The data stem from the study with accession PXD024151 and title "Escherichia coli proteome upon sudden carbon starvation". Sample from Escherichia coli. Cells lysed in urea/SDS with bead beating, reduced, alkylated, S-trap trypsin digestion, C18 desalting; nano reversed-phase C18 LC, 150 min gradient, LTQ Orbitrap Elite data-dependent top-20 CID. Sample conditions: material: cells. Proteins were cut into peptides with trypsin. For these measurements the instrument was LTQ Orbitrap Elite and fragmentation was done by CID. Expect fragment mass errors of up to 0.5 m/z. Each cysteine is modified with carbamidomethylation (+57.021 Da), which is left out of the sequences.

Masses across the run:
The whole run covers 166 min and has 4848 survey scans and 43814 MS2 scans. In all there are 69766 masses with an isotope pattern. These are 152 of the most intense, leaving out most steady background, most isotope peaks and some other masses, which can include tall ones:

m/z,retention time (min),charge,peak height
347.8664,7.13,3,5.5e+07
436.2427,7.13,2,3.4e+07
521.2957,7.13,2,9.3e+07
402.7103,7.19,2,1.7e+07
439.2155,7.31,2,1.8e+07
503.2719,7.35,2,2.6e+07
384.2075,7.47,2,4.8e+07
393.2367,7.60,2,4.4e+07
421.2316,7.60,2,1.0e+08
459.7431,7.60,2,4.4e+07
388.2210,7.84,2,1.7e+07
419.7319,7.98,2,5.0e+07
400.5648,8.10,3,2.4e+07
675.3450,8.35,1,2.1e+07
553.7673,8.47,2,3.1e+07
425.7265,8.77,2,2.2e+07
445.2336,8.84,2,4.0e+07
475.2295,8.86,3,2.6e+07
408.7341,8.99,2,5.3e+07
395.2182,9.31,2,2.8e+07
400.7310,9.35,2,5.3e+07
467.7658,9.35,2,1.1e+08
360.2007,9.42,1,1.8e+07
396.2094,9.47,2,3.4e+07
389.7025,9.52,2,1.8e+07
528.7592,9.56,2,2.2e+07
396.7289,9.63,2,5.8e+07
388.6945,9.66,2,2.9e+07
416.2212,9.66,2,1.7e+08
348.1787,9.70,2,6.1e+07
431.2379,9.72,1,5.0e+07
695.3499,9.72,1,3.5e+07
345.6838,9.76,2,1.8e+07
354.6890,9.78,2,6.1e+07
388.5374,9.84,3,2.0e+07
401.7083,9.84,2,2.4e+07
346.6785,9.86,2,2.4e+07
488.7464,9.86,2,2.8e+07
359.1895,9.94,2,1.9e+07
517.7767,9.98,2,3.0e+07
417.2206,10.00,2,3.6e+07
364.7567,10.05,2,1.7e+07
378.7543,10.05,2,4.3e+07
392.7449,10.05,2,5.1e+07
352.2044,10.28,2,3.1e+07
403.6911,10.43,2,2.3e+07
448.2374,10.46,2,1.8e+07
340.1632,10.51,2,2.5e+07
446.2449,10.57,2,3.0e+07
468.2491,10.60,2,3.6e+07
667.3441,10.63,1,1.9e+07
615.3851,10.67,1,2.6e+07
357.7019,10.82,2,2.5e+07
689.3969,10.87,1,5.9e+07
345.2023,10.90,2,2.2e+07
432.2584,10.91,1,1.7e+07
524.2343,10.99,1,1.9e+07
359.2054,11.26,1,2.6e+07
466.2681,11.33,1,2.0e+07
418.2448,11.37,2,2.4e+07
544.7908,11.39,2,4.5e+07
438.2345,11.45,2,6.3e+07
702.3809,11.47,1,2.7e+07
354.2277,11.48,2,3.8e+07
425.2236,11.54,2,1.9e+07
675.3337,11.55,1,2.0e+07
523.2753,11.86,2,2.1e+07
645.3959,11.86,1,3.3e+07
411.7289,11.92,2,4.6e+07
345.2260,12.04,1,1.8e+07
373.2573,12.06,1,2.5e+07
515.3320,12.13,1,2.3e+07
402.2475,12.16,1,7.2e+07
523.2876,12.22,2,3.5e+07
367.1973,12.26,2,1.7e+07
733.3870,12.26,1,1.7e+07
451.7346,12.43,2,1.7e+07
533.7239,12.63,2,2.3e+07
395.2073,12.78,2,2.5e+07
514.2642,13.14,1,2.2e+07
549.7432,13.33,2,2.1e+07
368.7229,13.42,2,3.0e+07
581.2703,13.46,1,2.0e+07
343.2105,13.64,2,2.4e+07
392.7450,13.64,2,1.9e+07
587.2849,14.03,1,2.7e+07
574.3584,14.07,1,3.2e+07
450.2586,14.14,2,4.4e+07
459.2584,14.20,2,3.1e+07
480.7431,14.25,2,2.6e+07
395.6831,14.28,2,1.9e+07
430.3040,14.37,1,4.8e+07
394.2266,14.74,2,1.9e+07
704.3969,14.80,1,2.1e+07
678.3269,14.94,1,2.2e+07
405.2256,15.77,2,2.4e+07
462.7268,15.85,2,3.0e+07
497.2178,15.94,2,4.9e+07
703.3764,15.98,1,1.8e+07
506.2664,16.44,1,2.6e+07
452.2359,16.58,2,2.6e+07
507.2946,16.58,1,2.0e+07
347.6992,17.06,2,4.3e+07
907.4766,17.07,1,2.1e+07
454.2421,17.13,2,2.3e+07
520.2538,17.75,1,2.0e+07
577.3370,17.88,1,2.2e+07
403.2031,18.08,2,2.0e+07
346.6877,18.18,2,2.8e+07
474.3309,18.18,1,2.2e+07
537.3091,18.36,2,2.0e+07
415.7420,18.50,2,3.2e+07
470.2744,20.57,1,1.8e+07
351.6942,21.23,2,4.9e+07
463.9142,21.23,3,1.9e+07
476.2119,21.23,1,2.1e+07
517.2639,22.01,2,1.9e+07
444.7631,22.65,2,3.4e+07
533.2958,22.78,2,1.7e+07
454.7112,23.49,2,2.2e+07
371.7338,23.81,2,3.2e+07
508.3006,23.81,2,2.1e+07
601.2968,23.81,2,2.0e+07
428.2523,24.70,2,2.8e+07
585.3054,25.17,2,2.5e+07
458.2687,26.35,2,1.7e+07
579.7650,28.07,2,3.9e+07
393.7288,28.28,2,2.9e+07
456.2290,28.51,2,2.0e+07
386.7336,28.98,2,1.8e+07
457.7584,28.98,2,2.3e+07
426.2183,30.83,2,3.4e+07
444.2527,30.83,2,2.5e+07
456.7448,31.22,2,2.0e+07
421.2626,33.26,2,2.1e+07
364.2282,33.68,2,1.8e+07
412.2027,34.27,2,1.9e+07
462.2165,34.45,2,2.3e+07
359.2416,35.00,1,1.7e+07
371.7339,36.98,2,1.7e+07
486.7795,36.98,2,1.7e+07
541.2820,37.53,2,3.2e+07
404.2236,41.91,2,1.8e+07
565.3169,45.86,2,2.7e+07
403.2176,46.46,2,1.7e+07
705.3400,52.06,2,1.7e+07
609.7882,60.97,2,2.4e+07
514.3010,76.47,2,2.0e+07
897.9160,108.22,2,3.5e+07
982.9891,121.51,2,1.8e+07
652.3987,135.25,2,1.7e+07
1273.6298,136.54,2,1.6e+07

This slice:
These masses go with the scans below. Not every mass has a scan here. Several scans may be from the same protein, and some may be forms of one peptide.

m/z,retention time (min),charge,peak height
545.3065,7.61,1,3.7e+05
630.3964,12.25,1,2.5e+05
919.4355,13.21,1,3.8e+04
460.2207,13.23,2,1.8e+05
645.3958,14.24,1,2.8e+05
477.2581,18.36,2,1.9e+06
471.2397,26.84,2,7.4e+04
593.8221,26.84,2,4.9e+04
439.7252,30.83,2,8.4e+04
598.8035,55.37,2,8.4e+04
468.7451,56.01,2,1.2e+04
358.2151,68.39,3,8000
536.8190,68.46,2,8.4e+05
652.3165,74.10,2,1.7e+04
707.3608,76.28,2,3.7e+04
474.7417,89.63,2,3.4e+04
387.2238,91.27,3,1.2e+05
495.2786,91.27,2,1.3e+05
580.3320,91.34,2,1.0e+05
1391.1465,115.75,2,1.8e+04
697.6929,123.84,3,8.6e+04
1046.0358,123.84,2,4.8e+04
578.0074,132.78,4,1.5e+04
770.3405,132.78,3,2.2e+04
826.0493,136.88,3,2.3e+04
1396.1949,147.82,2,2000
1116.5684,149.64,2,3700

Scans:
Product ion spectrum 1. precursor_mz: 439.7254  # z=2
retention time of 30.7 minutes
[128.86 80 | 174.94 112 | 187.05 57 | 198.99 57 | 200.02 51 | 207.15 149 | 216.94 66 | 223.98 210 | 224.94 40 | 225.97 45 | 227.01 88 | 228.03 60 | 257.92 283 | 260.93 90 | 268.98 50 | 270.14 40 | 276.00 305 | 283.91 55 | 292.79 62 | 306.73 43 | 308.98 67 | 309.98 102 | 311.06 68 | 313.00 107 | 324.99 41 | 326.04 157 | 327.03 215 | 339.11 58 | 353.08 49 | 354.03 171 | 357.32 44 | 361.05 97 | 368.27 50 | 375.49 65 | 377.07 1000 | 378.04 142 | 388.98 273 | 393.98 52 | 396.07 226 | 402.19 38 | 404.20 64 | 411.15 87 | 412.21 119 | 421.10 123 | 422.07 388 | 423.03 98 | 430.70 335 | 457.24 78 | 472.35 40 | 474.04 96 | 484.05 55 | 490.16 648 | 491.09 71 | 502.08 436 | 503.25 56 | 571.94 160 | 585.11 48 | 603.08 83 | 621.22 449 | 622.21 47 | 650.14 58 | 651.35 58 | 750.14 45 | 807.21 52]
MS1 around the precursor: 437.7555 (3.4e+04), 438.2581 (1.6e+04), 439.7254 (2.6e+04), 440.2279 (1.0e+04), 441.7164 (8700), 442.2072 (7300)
Ions assigned: {"y3": 377.07, "y4": 490.16, "y5": 621.22, "b5": 502.08, "p-H2O++": 430.70, "y2": 276.00, "b3": 257.92, "b4": 388.98, "y3 isotope": 378.04, "y1": 174.94, "a4": 361.05, "b6": 603.08, "b2": 128.86, "y4 isotope": 491.09, "y7++": 404.20, "b5 isotope": 503.25, "b5-H2O": 484.05, "y7": 807.21, "b6-H2O": 585.11, "y5 isotope": 622.21}
Putative peptide: AGEMLTTR 0.99
Source protein: Exodeoxyribonuclease 7 large subunit (xseA, P04994)

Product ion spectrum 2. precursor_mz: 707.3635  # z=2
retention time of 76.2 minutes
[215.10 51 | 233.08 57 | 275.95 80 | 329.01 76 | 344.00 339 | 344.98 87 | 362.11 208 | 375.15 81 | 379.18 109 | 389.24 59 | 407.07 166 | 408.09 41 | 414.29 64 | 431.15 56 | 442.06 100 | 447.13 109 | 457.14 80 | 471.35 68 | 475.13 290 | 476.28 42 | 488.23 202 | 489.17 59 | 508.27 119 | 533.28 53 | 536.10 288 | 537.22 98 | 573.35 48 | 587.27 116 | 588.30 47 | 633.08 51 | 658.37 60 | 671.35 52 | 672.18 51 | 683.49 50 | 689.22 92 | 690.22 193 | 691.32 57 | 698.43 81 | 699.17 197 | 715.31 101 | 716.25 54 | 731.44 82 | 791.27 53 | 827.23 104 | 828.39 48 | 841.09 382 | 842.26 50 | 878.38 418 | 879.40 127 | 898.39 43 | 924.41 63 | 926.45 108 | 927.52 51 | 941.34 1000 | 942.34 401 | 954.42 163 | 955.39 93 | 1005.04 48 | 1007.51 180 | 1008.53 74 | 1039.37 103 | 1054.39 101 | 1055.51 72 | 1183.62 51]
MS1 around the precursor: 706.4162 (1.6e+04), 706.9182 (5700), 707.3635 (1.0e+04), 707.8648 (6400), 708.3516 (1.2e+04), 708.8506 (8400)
Ions assigned: {"y7": 878.38, "b5": 536.10, "y4": 488.23, "b6": 699.17, "y8": 1007.51, "b4": 407.07, "y7 isotope": 879.40, "y5": 587.27, "b8": 926.45, "b7": 827.23, "b9": 1039.37, "y6": 715.31, "b5 isotope": 537.22, "p-H2O++": 698.43, "y3": 375.15, "y2": 275.95, "y8 isotope": 1008.53, "y4 isotope": 489.17, "y6 isotope": 716.25, "b8 isotope": 927.52, "b7 isotope": 828.39, "y5 isotope": 588.30, "a8": 898.39, "b4 isotope": 408.09}
Putative peptide: (-17.03)-QGTHEYQVLVTR 0.99
Source protein: Phenylacetic acid degradation protein PaaY (paaY, P77181)

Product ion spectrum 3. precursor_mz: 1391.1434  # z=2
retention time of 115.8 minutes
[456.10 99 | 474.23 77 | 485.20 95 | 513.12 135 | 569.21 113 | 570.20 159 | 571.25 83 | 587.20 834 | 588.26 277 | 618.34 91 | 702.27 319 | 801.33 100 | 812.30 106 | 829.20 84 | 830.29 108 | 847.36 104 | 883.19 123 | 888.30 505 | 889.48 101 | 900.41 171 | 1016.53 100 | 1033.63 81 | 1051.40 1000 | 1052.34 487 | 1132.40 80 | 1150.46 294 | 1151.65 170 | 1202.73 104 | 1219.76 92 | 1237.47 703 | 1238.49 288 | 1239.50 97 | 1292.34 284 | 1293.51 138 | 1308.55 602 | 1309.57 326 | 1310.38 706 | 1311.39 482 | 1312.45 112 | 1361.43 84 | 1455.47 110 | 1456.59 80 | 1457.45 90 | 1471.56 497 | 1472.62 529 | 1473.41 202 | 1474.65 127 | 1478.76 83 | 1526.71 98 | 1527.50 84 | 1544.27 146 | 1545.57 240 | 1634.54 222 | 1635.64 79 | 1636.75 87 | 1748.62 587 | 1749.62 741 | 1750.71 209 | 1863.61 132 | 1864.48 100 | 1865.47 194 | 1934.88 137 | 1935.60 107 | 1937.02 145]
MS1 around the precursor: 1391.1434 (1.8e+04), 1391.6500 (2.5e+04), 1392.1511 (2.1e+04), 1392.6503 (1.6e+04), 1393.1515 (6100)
Ions assigned: {"y9": 1051.40, "y5": 587.20, "y15 isotope": 1749.62, "b12": 1310.38, "y11": 1237.47, "y12": 1308.55, "y15": 1748.62, "y13 isotope": 1472.62, "y8": 888.30, "y13": 1471.56, "y9 isotope": 1052.34, "b12 isotope": 1311.39, "y12 isotope": 1309.57, "y6": 702.27, "y10": 1150.46, "y11 isotope": 1238.49, "b12-H2O": 1292.34, "y5 isotope": 588.26, "y14": 1634.54, "y10 isotope": 1151.65, "y5-NH3": 570.20, "b12-H2O isotope": 1293.51, "y17": 1934.88, "b5-H2O": 513.12, "y16": 1863.61, "y5-H2O": 569.21, "b13-H2O": 1455.47, "b8-NH3": 830.29, "y8 isotope": 889.48, "y7": 801.33, "y16 isotope": 1864.48, "b4-H2O": 456.10, "b8-H2O": 829.20, "b13-H2O isotope": 1456.59, "y10-H2O": 1132.40, "y14 isotope": 1635.64, "b4": 474.23}
Putative peptide: (-17.03)-QFNTGSQTADNYYASVYSVDQGVKR 0.99
Source protein: Uncharacterized sulfatase YdeN (ydeN, P77318)

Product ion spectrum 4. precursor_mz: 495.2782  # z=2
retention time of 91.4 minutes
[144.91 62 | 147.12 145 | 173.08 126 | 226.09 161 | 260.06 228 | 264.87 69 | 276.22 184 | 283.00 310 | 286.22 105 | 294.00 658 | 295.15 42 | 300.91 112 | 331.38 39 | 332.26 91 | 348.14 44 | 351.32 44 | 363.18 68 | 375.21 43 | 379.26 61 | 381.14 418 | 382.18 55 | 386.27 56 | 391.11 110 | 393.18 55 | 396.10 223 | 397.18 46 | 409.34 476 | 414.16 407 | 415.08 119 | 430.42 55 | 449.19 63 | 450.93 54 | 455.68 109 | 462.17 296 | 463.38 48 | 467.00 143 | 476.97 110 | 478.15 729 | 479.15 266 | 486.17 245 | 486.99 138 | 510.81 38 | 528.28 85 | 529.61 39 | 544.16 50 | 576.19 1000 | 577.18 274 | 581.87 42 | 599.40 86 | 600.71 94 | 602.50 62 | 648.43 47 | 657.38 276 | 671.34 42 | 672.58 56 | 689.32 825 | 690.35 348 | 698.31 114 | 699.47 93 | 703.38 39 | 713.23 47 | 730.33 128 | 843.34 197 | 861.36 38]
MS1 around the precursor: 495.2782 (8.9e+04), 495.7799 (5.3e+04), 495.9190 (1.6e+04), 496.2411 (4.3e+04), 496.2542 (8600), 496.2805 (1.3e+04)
Ions assigned: {"y5": 576.19, "y6": 689.32, "y7++": 409.34, "b4": 414.16, "y6 isotope": 690.35, "b3-H2O": 283.00, "y4": 462.17, "y5 isotope": 577.18, "p-H2O++": 486.17, "y2": 260.06, "b4-H2O": 396.10, "b8": 843.34, "y1": 147.12, "b7": 730.33, "b2": 173.08, "b4 isotope": 415.08, "y3": 391.11, "b5": 528.28, "a2": 144.91, "b7-NH3": 713.23, "y6-H2O": 671.34}
Putative peptide: GDKINAMLK 0.99
Source protein: DNA-directed RNA polymerase subunit beta (rpoB, P0A8V4)

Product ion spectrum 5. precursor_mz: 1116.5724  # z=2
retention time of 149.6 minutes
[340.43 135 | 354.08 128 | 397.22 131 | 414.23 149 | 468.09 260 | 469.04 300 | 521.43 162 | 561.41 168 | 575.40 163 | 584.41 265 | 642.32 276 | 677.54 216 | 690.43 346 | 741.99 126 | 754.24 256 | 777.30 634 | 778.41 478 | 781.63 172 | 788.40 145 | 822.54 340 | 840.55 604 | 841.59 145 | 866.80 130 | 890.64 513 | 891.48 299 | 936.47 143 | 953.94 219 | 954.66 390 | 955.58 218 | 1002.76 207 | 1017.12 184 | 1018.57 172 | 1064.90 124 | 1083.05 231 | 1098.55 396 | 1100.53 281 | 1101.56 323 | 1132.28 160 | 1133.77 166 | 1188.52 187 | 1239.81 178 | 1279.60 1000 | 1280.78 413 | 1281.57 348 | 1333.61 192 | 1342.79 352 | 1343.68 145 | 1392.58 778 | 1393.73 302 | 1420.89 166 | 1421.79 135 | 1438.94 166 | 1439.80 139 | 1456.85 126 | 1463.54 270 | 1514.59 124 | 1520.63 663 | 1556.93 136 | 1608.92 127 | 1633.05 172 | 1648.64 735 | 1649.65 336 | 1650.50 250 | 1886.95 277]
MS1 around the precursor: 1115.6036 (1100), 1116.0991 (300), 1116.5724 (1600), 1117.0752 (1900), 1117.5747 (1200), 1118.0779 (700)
Ions assigned: {"y11": 1279.60, "y12": 1392.58, "y14": 1648.64, "y13": 1520.63, "y7": 777.30, "b8": 840.55, "y8": 890.64, "y11 isotope": 1280.78, "b12": 1342.79, "y6": 690.43, "b8-H2O": 822.54, "y14 isotope": 1649.65, "y12 isotope": 1393.73, "y8 isotope": 891.48, "b10": 1100.53, "b6": 584.41, "b5-NH3": 468.09, "y18++": 1017.12, "y9": 1018.57, "y5": 575.40, "b8 isotope": 841.59, "b12 isotope": 1343.68, "b9-NH3": 936.47}
Putative peptide: AQLGDVQQIFNQLSDDIATR 0.99
Source protein: Uncharacterized protein YbiU (ybiU, P75791)

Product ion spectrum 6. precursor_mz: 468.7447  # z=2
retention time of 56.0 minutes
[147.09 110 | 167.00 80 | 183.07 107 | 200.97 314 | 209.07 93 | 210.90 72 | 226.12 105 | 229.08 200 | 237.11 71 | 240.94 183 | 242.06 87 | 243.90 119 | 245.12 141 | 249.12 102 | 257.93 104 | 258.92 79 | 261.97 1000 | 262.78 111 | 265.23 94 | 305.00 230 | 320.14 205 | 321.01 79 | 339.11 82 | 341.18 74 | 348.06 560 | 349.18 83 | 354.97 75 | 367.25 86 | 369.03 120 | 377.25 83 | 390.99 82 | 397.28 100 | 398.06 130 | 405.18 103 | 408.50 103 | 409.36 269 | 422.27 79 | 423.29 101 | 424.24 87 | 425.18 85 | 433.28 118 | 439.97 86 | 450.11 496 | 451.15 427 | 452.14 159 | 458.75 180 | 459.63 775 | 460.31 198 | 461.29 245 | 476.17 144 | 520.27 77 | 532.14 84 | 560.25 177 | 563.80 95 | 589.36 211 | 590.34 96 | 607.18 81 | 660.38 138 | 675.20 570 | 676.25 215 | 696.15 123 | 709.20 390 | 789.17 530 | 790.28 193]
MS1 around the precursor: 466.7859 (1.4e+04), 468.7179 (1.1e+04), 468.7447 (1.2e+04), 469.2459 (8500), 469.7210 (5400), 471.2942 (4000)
Ions assigned: {"y2": 261.97, "p-H2O++": 459.63, "b6": 675.20, "b3": 348.06, "b6 isotope": 676.25, "y5": 589.36, "a3": 320.14, "b5": 560.25, "y4": 476.17, "y1": 147.09, "a2": 183.07, "y5 isotope": 590.34, "b2": 210.90}
Putative peptide: LN(-17.03)HLVDDK 0.40 or another sequence or form 0.60
Source protein: DNA-directed RNA polymerase subunit beta (rpoB, P0A8V4), if the peptide is right

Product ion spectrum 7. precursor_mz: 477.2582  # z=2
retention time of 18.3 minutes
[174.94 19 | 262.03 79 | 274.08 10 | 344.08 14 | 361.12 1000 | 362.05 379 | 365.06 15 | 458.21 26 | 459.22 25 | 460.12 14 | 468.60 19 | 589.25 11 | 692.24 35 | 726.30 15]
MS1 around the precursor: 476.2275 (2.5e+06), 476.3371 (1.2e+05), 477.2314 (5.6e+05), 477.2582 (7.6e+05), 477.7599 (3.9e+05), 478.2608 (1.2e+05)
Ions assigned: {"y2": 262.03, "b6": 692.24, "y4-H2O": 458.21, "b3": 365.06}
Putative peptide: LNHLVDDK 0.90
Source protein: DNA-directed RNA polymerase subunit beta (rpoB, P0A8V4)

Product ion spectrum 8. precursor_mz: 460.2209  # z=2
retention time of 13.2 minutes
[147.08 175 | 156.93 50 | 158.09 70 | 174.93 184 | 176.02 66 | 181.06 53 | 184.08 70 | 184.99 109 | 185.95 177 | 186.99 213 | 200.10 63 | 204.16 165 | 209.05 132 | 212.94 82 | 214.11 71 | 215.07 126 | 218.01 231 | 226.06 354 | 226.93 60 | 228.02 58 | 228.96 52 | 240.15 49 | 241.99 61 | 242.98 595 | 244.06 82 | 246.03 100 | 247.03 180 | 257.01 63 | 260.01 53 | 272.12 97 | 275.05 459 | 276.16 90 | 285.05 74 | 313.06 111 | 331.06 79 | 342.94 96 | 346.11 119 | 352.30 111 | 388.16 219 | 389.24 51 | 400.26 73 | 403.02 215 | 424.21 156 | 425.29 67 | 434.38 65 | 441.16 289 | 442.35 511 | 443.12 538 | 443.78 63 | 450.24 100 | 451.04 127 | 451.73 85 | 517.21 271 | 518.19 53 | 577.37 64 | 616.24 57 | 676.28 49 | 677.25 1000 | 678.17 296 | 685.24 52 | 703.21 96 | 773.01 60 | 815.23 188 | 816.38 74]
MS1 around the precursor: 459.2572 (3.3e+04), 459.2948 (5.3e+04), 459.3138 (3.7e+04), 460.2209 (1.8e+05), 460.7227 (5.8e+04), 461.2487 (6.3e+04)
Ions assigned: {"y6": 677.25, "b2": 242.98, "b2-NH3": 226.06, "y6 isotope": 678.17, "y5": 517.21, "y2": 218.01, "y4": 388.16, "b3": 403.02, "y1": 147.08, "p-H2O++": 451.04, "a2": 215.07, "y3-H2O": 313.06, "y3": 331.06, "y2-H2O": 200.10, "y5 isotope": 518.19, "b6-NH3": 685.24, "y4 isotope": 389.24}
Putative peptide: NQCEGLAK 0.99
Source protein: Multidrug resistance protein MdtK (mdtK, P58164)

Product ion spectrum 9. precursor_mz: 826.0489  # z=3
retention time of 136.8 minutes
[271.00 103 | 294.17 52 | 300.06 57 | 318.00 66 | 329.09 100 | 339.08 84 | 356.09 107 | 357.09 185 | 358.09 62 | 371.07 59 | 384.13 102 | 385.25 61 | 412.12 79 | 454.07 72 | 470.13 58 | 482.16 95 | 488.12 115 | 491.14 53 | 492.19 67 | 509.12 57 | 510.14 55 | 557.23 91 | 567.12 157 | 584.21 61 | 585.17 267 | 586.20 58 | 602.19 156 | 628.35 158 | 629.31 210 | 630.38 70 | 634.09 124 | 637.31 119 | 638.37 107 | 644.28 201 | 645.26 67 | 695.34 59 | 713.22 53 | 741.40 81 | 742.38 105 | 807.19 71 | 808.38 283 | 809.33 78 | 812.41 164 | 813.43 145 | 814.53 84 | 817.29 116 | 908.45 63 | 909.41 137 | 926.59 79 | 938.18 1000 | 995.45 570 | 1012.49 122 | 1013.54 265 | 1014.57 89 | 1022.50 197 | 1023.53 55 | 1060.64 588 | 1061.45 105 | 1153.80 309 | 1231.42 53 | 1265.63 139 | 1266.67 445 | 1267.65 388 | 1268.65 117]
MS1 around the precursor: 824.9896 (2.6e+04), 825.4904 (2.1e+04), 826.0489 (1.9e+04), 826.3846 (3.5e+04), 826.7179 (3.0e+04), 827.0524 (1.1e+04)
Ions assigned: {"y15++": 938.18, "y17++": 1060.64, "y16++": 995.45, "y19++": 1153.80, "b6-NH3": 585.17, "y5": 644.28, "b4": 357.09, "b11++": 628.35, "b6": 602.19, "b5": 488.12, "y6-NH3": 742.38, "a4": 329.09, "b4-H2O": 339.08, "y6-H2O": 741.40, "y20+++": 807.19, "y5 isotope": 645.26, "b4 isotope": 358.09, "b6-H2O": 584.21, "y11-H2O++": 695.34, "b6-NH3 isotope": 586.20}
Putative peptide: GLGEMNPEQLWETTMDPESRR 0.90
Source protein: DNA gyrase subunit B (gyrB, P0AES7)

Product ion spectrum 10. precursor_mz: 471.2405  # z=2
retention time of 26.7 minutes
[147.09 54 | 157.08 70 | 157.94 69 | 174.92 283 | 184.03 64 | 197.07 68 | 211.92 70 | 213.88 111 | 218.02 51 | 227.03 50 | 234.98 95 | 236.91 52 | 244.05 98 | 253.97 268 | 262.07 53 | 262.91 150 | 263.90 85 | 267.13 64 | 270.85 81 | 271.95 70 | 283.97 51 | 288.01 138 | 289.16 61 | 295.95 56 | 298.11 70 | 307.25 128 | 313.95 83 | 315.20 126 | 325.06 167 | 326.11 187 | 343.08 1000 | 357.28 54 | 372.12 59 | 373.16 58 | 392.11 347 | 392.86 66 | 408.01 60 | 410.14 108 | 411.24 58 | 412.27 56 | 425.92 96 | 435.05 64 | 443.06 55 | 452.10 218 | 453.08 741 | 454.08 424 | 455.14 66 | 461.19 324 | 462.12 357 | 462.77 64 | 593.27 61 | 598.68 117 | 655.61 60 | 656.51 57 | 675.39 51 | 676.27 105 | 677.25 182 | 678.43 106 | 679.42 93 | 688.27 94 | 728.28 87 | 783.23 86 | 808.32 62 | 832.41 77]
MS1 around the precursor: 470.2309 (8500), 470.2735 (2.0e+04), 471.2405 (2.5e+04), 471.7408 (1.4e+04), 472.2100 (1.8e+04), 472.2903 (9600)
Ions assigned: no assignments
Putative peptide: no confident match

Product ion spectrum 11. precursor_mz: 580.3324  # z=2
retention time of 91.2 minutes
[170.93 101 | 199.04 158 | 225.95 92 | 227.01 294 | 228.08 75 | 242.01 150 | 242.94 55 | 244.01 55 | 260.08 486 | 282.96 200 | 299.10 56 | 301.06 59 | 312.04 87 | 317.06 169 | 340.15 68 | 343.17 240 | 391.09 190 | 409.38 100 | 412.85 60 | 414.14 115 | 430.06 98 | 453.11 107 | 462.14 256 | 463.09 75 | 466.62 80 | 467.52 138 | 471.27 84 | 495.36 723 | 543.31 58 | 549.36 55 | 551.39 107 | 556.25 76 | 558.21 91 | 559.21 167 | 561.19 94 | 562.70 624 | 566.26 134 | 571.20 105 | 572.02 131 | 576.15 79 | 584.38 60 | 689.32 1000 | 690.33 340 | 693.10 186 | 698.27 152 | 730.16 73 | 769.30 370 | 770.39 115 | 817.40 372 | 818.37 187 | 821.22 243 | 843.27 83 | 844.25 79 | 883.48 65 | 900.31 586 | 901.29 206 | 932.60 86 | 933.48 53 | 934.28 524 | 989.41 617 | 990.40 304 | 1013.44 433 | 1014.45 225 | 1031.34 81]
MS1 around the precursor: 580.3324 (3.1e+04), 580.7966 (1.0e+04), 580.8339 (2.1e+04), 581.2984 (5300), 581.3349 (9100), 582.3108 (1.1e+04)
Relative to scan 4, this peptide measures about 170.11 Da heavier. Recurring here: scan 4's y2, y3, y4, y5, y6 and y7++. Shifted by that mass: that scan's b2 to 343.17 (b4 here), b4 to 584.38 (b6 here), b5 to 698.27 (b7 here), b7 to 900.31 (b9 here), b8 to 1013.44 (b10 here).
Ions assigned: {"y6": 689.32, "y9++": 495.36, "y9": 989.41, "b9": 900.31, "y2": 260.08, "b10": 1013.44, "y7": 817.40, "b8": 769.30, "y6 isotope": 690.33, "y9 isotope": 990.40, "y4": 462.14, "b4": 343.17, "b10 isotope": 1014.45, "b9 isotope": 901.29, "y3": 391.09, "y7 isotope": 818.37, "y5-NH3": 559.21, "b7": 698.27, "y2-H2O": 242.01, "b6-H2O": 566.26, "b8 isotope": 770.39, "b5-H2O": 453.11, "p-H2O++": 571.20, "b2": 170.93, "y7++": 409.38, "y5-H2O": 558.21, "b5": 471.27, "y8++": 466.62, "y5": 576.15, "a6": 556.25, "y4 isotope": 463.09, "b3": 228.08, "b6": 584.38}
Putative peptide: GIGDKINAMLK 0.99
Source protein: DNA-directed RNA polymerase subunit beta (rpoB, P0A8V4)

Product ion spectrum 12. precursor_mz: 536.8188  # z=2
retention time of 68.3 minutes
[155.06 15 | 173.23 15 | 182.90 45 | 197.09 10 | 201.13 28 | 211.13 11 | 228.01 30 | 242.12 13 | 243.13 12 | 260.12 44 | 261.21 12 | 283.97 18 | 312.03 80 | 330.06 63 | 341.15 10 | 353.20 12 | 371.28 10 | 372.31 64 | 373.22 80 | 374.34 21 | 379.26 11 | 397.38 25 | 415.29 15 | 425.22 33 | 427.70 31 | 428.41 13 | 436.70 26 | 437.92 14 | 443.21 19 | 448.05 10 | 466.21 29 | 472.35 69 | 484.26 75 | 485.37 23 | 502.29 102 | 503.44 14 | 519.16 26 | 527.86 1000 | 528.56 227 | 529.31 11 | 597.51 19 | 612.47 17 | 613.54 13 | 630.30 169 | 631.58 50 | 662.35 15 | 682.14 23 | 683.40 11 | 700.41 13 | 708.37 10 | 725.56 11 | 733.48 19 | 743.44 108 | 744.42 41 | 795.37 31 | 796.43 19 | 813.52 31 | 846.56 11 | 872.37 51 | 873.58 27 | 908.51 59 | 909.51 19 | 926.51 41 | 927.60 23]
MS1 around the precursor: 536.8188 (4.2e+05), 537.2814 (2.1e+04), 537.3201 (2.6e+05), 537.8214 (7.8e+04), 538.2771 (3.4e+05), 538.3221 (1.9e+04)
Ions assigned: {"p-H2O++": 527.86, "p-NH3++": 528.56, "y5": 630.30, "y6": 743.44, "y4": 502.29, "y3": 373.22, "b3-H2O": 312.03, "y4-H2O": 484.26, "y8++": 472.35, "y6++": 372.31, "b3": 330.06, "b8-H2O": 908.51, "y2": 260.12, "y6 isotope": 744.42, "b4-H2O": 425.22, "b7": 813.52, "b7-H2O": 795.37, "b2": 201.13, "y7++": 436.70, "y4-H2O isotope": 485.37, "y3 isotope": 374.34, "y4 isotope": 503.44}
Putative peptide: EAEIKELLK 0.99
Source protein: DNA-directed RNA polymerase subunit beta (rpoB, P0A8V4)

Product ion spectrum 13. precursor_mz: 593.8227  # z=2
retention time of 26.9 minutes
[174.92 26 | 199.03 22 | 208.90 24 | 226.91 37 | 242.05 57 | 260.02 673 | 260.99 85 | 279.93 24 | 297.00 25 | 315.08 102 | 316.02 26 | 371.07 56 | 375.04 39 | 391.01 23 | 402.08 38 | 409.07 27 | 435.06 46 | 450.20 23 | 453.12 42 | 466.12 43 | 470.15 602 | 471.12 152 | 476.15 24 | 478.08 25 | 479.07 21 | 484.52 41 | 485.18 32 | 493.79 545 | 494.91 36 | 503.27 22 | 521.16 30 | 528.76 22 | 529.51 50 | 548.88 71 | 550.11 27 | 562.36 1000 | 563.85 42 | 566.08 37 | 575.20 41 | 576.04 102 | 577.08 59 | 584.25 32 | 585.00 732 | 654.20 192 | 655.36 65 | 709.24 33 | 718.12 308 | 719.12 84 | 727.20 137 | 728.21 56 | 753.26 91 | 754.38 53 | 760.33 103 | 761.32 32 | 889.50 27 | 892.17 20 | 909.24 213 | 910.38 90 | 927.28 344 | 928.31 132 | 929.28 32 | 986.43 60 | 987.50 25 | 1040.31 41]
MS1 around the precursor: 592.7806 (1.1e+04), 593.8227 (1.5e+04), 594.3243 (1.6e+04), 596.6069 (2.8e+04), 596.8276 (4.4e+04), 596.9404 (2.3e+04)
Ions assigned: {"p-H2O++": 585.00, "y2": 260.02, "y9++": 493.79, "b9": 927.28, "b9-H2O": 909.24, "b9 isotope": 928.31, "y7": 760.33, "b9-H2O isotope": 910.38, "y9": 986.43, "y2-H2O": 242.05, "b5-H2O": 466.12, "b10": 1040.31, "y3": 375.04, "y7 isotope": 761.32, "y4-H2O": 485.18, "y5-H2O": 584.25, "b4-H2O": 409.07, "y8": 889.50, "y9 isotope": 987.50, "b3-H2O": 279.93, "y4": 503.27}
Putative peptide: EAPEGTVKDIK 0.99
Source protein: DNA-directed RNA polymerase subunit beta (rpoB, P0A8V4)

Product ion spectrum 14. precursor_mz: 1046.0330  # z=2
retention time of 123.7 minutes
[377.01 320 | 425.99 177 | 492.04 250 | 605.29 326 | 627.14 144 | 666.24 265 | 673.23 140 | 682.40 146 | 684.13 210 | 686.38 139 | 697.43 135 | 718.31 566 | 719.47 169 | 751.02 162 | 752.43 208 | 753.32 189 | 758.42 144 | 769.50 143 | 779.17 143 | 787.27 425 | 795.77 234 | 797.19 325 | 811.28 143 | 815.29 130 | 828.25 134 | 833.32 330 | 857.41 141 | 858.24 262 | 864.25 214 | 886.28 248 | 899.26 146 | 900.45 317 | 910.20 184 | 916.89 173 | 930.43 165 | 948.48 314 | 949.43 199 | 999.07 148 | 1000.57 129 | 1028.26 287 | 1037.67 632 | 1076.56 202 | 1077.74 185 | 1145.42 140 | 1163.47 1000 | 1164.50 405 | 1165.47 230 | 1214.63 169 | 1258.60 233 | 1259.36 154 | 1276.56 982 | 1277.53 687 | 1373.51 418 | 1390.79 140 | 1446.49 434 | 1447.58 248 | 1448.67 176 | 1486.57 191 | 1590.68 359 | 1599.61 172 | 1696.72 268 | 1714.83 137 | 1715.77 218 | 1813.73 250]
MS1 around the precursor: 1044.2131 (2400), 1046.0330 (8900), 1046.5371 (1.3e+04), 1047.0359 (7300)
Ions assigned: {"y10": 1163.47, "y11": 1276.56, "y11 isotope": 1277.53, "y6": 718.31, "y13": 1446.49, "a8": 787.27, "b13": 1373.51, "y10 isotope": 1164.50, "y15": 1590.68, "y7": 833.32, "y5": 605.29, "b8-H2O": 797.19, "y3": 377.01, "y8": 948.48, "b16-H2O": 1696.72, "y4": 492.04, "b17": 1813.73, "y13 isotope": 1447.58, "y15++": 795.77, "b12 or y11-H2O": 1258.60, "b7-H2O": 684.13, "y9": 1076.56, "y8 isotope": 949.43, "b14": 1486.57, "y17++": 916.89, "b15": 1599.61, "y6 isotope": 719.47, "y8-H2O": 930.43, "b6-H2O": 627.14, "y14-H2O++": 758.42, "y12-H2O++": 686.38, "b16": 1714.83, "b8": 815.29}
Putative peptide: EEIEGSGILSKDDIIDVMK 0.99
Source protein: DNA-directed RNA polymerase subunit beta (rpoB, P0A8V4)

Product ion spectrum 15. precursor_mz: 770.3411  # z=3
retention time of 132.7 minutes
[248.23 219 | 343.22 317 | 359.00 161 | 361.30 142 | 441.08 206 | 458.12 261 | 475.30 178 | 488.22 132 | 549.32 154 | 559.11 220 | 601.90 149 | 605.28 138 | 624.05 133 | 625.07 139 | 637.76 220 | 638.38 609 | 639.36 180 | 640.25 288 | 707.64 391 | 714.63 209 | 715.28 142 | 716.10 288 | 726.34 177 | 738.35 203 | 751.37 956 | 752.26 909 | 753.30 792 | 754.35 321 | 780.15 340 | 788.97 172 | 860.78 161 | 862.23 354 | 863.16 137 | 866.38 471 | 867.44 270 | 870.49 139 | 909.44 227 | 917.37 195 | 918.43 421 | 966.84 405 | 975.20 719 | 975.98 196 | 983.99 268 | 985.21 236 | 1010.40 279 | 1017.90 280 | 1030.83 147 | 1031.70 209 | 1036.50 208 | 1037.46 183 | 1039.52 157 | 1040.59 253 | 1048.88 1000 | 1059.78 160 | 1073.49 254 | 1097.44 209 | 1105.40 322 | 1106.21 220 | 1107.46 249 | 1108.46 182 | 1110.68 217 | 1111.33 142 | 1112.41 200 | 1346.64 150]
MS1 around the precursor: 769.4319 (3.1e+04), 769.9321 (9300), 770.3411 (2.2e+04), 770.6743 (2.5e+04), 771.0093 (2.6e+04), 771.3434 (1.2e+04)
Ions assigned: {"y18++": 1048.88, "y6": 751.37, "b17++": 975.20, "y5": 638.38, "y7": 866.38, "y15++": 862.23, "b14++": 780.15, "y19++": 1105.40, "b3": 343.22, "y7 isotope": 867.44, "y17++": 983.99, "b4": 458.12, "y10": 1107.46, "y2": 248.23, "b18++": 1031.70, "y9": 1036.50, "b4-NH3 or b7++": 441.08, "y10 isotope": 1108.46, "y5 isotope": 639.36, "y4": 475.30, "b10++": 601.90, "y3": 361.30, "y13++": 715.28}
Putative peptide: VNEDEMYPGEAGIDIYNLTK, carrying a calcium ion in place of two protons (+37.947 Da) at an undetermined site 0.90
Source protein: DNA-directed RNA polymerase subunit beta (rpoB, P0A8V4)

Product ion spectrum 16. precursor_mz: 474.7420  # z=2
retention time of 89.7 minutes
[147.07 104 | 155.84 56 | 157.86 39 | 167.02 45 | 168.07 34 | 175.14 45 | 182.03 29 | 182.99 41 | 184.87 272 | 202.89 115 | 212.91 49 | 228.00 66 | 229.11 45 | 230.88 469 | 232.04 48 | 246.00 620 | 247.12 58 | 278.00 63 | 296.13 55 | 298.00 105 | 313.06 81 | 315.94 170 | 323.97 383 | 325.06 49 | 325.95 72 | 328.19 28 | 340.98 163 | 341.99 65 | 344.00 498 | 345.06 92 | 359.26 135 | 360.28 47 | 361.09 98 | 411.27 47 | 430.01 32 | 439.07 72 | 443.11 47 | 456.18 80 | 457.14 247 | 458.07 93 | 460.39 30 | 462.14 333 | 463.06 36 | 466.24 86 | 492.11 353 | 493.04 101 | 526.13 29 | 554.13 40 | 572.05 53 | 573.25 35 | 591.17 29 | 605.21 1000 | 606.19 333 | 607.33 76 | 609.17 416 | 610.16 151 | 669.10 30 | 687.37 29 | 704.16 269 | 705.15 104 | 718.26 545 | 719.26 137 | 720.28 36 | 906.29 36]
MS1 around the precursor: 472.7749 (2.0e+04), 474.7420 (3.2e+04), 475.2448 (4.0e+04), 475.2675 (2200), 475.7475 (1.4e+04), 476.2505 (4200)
Compared with scan 14, the neutral mass is about 1142.58 Da lighter. Recurring here: that scan's y4, y5 and y6. Shifted by that mass: that scan's b13 to 230.88 (b2 here), b14 to 344.00 (b3 here), b15 to 457.14 (b4 here), b16 to 572.05 (b5 here).
Ions assigned: {"y5": 605.21, "y6": 718.26, "b3": 344.00, "b2": 230.88, "y4": 492.11, "y5 isotope": 606.19, "b4": 457.14, "a3": 315.94, "y6 isotope": 719.26, "a2": 202.89, "y1": 147.07, "y4 isotope": 493.04, "b4 isotope": 458.07, "b3-H2O": 325.95, "b4-H2O": 439.07, "y2": 278.00, "b5": 572.05, "b2-H2O": 212.91, "b5-H2O": 554.13}
Putative peptide: DDIIDVMK 0.99
Source protein: DNA-directed RNA polymerase subunit beta (rpoB, P0A8V4)

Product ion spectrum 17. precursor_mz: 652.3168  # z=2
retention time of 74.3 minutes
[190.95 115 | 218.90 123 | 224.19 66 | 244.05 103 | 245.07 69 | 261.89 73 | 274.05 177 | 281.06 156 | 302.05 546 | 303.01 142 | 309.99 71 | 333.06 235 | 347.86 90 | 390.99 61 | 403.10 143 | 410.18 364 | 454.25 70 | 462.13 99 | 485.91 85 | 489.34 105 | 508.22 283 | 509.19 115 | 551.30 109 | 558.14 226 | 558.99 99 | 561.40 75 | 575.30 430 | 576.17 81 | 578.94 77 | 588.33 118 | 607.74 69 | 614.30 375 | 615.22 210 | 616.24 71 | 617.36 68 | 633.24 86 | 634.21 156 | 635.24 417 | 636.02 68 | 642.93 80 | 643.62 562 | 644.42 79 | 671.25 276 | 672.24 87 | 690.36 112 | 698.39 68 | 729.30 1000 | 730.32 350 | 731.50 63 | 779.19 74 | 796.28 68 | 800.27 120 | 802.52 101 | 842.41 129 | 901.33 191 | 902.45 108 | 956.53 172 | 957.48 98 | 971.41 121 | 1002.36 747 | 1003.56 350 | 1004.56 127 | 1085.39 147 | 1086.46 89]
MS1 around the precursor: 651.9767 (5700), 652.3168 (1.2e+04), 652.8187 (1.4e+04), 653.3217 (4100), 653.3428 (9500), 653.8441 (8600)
Ions assigned: {"y7": 729.30, "p-H2O++": 643.62, "b5": 575.30, "y6": 614.30, "y7 isotope": 730.32, "y3": 333.06, "b5-NH3": 558.14, "y9": 956.53, "y10": 1085.39, "y8": 842.41, "b2": 218.90, "b9": 971.41, "a2": 190.95, "b6": 690.36, "y2-H2O": 244.05, "b4": 462.13, "b5-NH3 isotope": 558.99, "y9 isotope": 957.48, "b3": 347.86, "y10 isotope": 1086.46, "b5 isotope": 576.17, "y2": 261.89}
Putative peptide: SMENIDPALADK 0.99
Source protein: Multidrug resistance protein MdtK (mdtK, P58164)

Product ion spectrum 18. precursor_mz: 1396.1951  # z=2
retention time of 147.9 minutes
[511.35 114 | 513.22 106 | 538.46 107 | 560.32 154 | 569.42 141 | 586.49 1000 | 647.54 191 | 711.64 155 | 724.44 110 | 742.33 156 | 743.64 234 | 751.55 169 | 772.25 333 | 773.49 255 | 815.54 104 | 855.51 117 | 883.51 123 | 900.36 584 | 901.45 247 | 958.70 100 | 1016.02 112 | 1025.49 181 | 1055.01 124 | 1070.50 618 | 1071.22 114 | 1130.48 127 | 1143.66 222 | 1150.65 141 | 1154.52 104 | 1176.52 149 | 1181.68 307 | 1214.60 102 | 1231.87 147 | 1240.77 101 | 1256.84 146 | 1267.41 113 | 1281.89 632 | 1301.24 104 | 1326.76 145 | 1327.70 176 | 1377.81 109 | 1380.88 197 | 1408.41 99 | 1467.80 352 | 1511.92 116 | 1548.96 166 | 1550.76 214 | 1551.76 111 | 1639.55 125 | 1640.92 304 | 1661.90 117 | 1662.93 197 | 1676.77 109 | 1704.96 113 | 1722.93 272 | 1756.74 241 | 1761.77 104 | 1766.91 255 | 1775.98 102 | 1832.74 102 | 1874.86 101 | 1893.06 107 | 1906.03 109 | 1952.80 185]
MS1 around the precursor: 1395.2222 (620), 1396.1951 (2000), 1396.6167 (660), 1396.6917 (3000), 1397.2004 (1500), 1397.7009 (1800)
Ions assigned: {"y5": 586.49, "y10": 1070.50, "y8": 900.36, "y6": 772.25, "y16": 1766.91, "y8 isotope": 901.45, "y17": 1952.80, "b9": 1025.49, "b7": 742.33, "y12": 1326.76, "b7-H2O": 724.44, "b16-NH3": 1761.77, "b17-NH3": 1874.86}
Putative peptide: DDPGPLFPWQQLAQQGIGAWPDAQR 0.90
Source protein: N-acetylmuramoyl-L-alanine amidase AmiD (amiD, P75820)

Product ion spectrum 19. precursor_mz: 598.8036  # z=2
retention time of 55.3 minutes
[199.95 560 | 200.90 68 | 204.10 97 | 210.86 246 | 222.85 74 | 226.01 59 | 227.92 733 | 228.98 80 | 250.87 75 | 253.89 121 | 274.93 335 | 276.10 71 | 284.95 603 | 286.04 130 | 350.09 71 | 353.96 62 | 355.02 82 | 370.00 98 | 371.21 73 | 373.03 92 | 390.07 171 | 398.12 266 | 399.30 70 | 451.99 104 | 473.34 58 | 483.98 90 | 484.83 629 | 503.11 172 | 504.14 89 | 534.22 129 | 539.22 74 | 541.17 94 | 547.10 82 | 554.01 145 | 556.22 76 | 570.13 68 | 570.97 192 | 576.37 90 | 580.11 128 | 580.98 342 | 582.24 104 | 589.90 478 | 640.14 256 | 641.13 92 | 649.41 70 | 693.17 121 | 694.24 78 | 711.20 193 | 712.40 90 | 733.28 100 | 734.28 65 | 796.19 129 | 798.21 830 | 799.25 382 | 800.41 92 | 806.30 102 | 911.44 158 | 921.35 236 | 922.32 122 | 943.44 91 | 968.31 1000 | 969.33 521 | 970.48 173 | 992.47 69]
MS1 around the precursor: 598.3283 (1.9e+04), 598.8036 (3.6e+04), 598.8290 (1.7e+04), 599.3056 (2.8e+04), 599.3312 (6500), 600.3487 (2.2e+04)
Ions assigned: {"p-H2O++": 589.90, "y7": 796.19, "y5": 534.22, "y2": 204.10, "y8": 943.44, "y6": 649.41, "a3": 226.01}
Putative peptide: PGVFFDSDKGK 0.60 or another sequence or form 0.40
Source protein: DNA-directed RNA polymerase subunit beta (rpoB, P0A8V4), if the peptide is right

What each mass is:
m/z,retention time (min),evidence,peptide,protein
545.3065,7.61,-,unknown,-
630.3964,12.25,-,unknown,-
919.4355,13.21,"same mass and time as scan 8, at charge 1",NQCEGLAK,mdtK
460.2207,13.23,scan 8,NQCEGLAK,mdtK
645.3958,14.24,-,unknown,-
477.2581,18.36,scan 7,LNHLVDDK,rpoB
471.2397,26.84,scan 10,unknown,-
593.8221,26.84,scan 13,EAPEGTVKDIK,rpoB
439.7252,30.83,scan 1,AGEMLTTR,xseA
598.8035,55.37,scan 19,PGVFFDSDKGK (uncertain),"rpoB, if the peptide is right"
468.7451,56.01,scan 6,LN(-17.03)HLVDDK (only a guess),"rpoB, if the peptide is right"
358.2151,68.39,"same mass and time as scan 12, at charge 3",EAEIKELLK,rpoB
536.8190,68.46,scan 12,EAEIKELLK,rpoB
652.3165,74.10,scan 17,SMENIDPALADK,mdtK
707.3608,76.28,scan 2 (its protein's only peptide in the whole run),(-17.03)-QGTHEYQVLVTR,paaY (rests on one peptide)
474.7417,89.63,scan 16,DDIIDVMK,rpoB
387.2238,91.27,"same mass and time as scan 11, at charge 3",GIGDKINAMLK,rpoB
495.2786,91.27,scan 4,GDKINAMLK,rpoB
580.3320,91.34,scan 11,GIGDKINAMLK,rpoB
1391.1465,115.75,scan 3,(-17.03)-QFNTGSQTADNYYASVYSVDQGVKR,ydeN
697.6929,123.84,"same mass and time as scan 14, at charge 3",EEIEGSGILSKDDIIDVMK,rpoB
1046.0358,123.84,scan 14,EEIEGSGILSKDDIIDVMK,rpoB
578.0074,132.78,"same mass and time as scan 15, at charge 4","VNEDEMYPGEAGIDIYNLTK, carrying a calcium ion in place of two protons (+37.947 Da) at an undetermined site",rpoB
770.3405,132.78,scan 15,"VNEDEMYPGEAGIDIYNLTK, carrying a calcium ion in place of two protons (+37.947 Da) at an undetermined site",rpoB
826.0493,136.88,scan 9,GLGEMNPEQLWETTMDPESRR,gyrB
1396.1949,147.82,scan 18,DDPGPLFPWQQLAQQGIGAWPDAQR,amiD
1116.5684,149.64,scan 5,AQLGDVQQIFNQLSDDIATR,ybiU

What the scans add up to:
- Scans 4, 7, 11, 12, 13, 14, 15 and 16: 8 peptides of DNA-directed RNA polymerase subunit beta (rpoB, P0A8V4). These scans cover residues 108-118, 412-430, 736-755, 1123-1133, 1192-1200 and 1235-1242 of its 1342 residues. Scans 6 and 19 may belong here too.
- Scans 8 and 17: 2 peptides of Multidrug resistance protein MdtK (mdtK, P58164). These scans cover residues 115-126 and 149-156 of its 457 residues.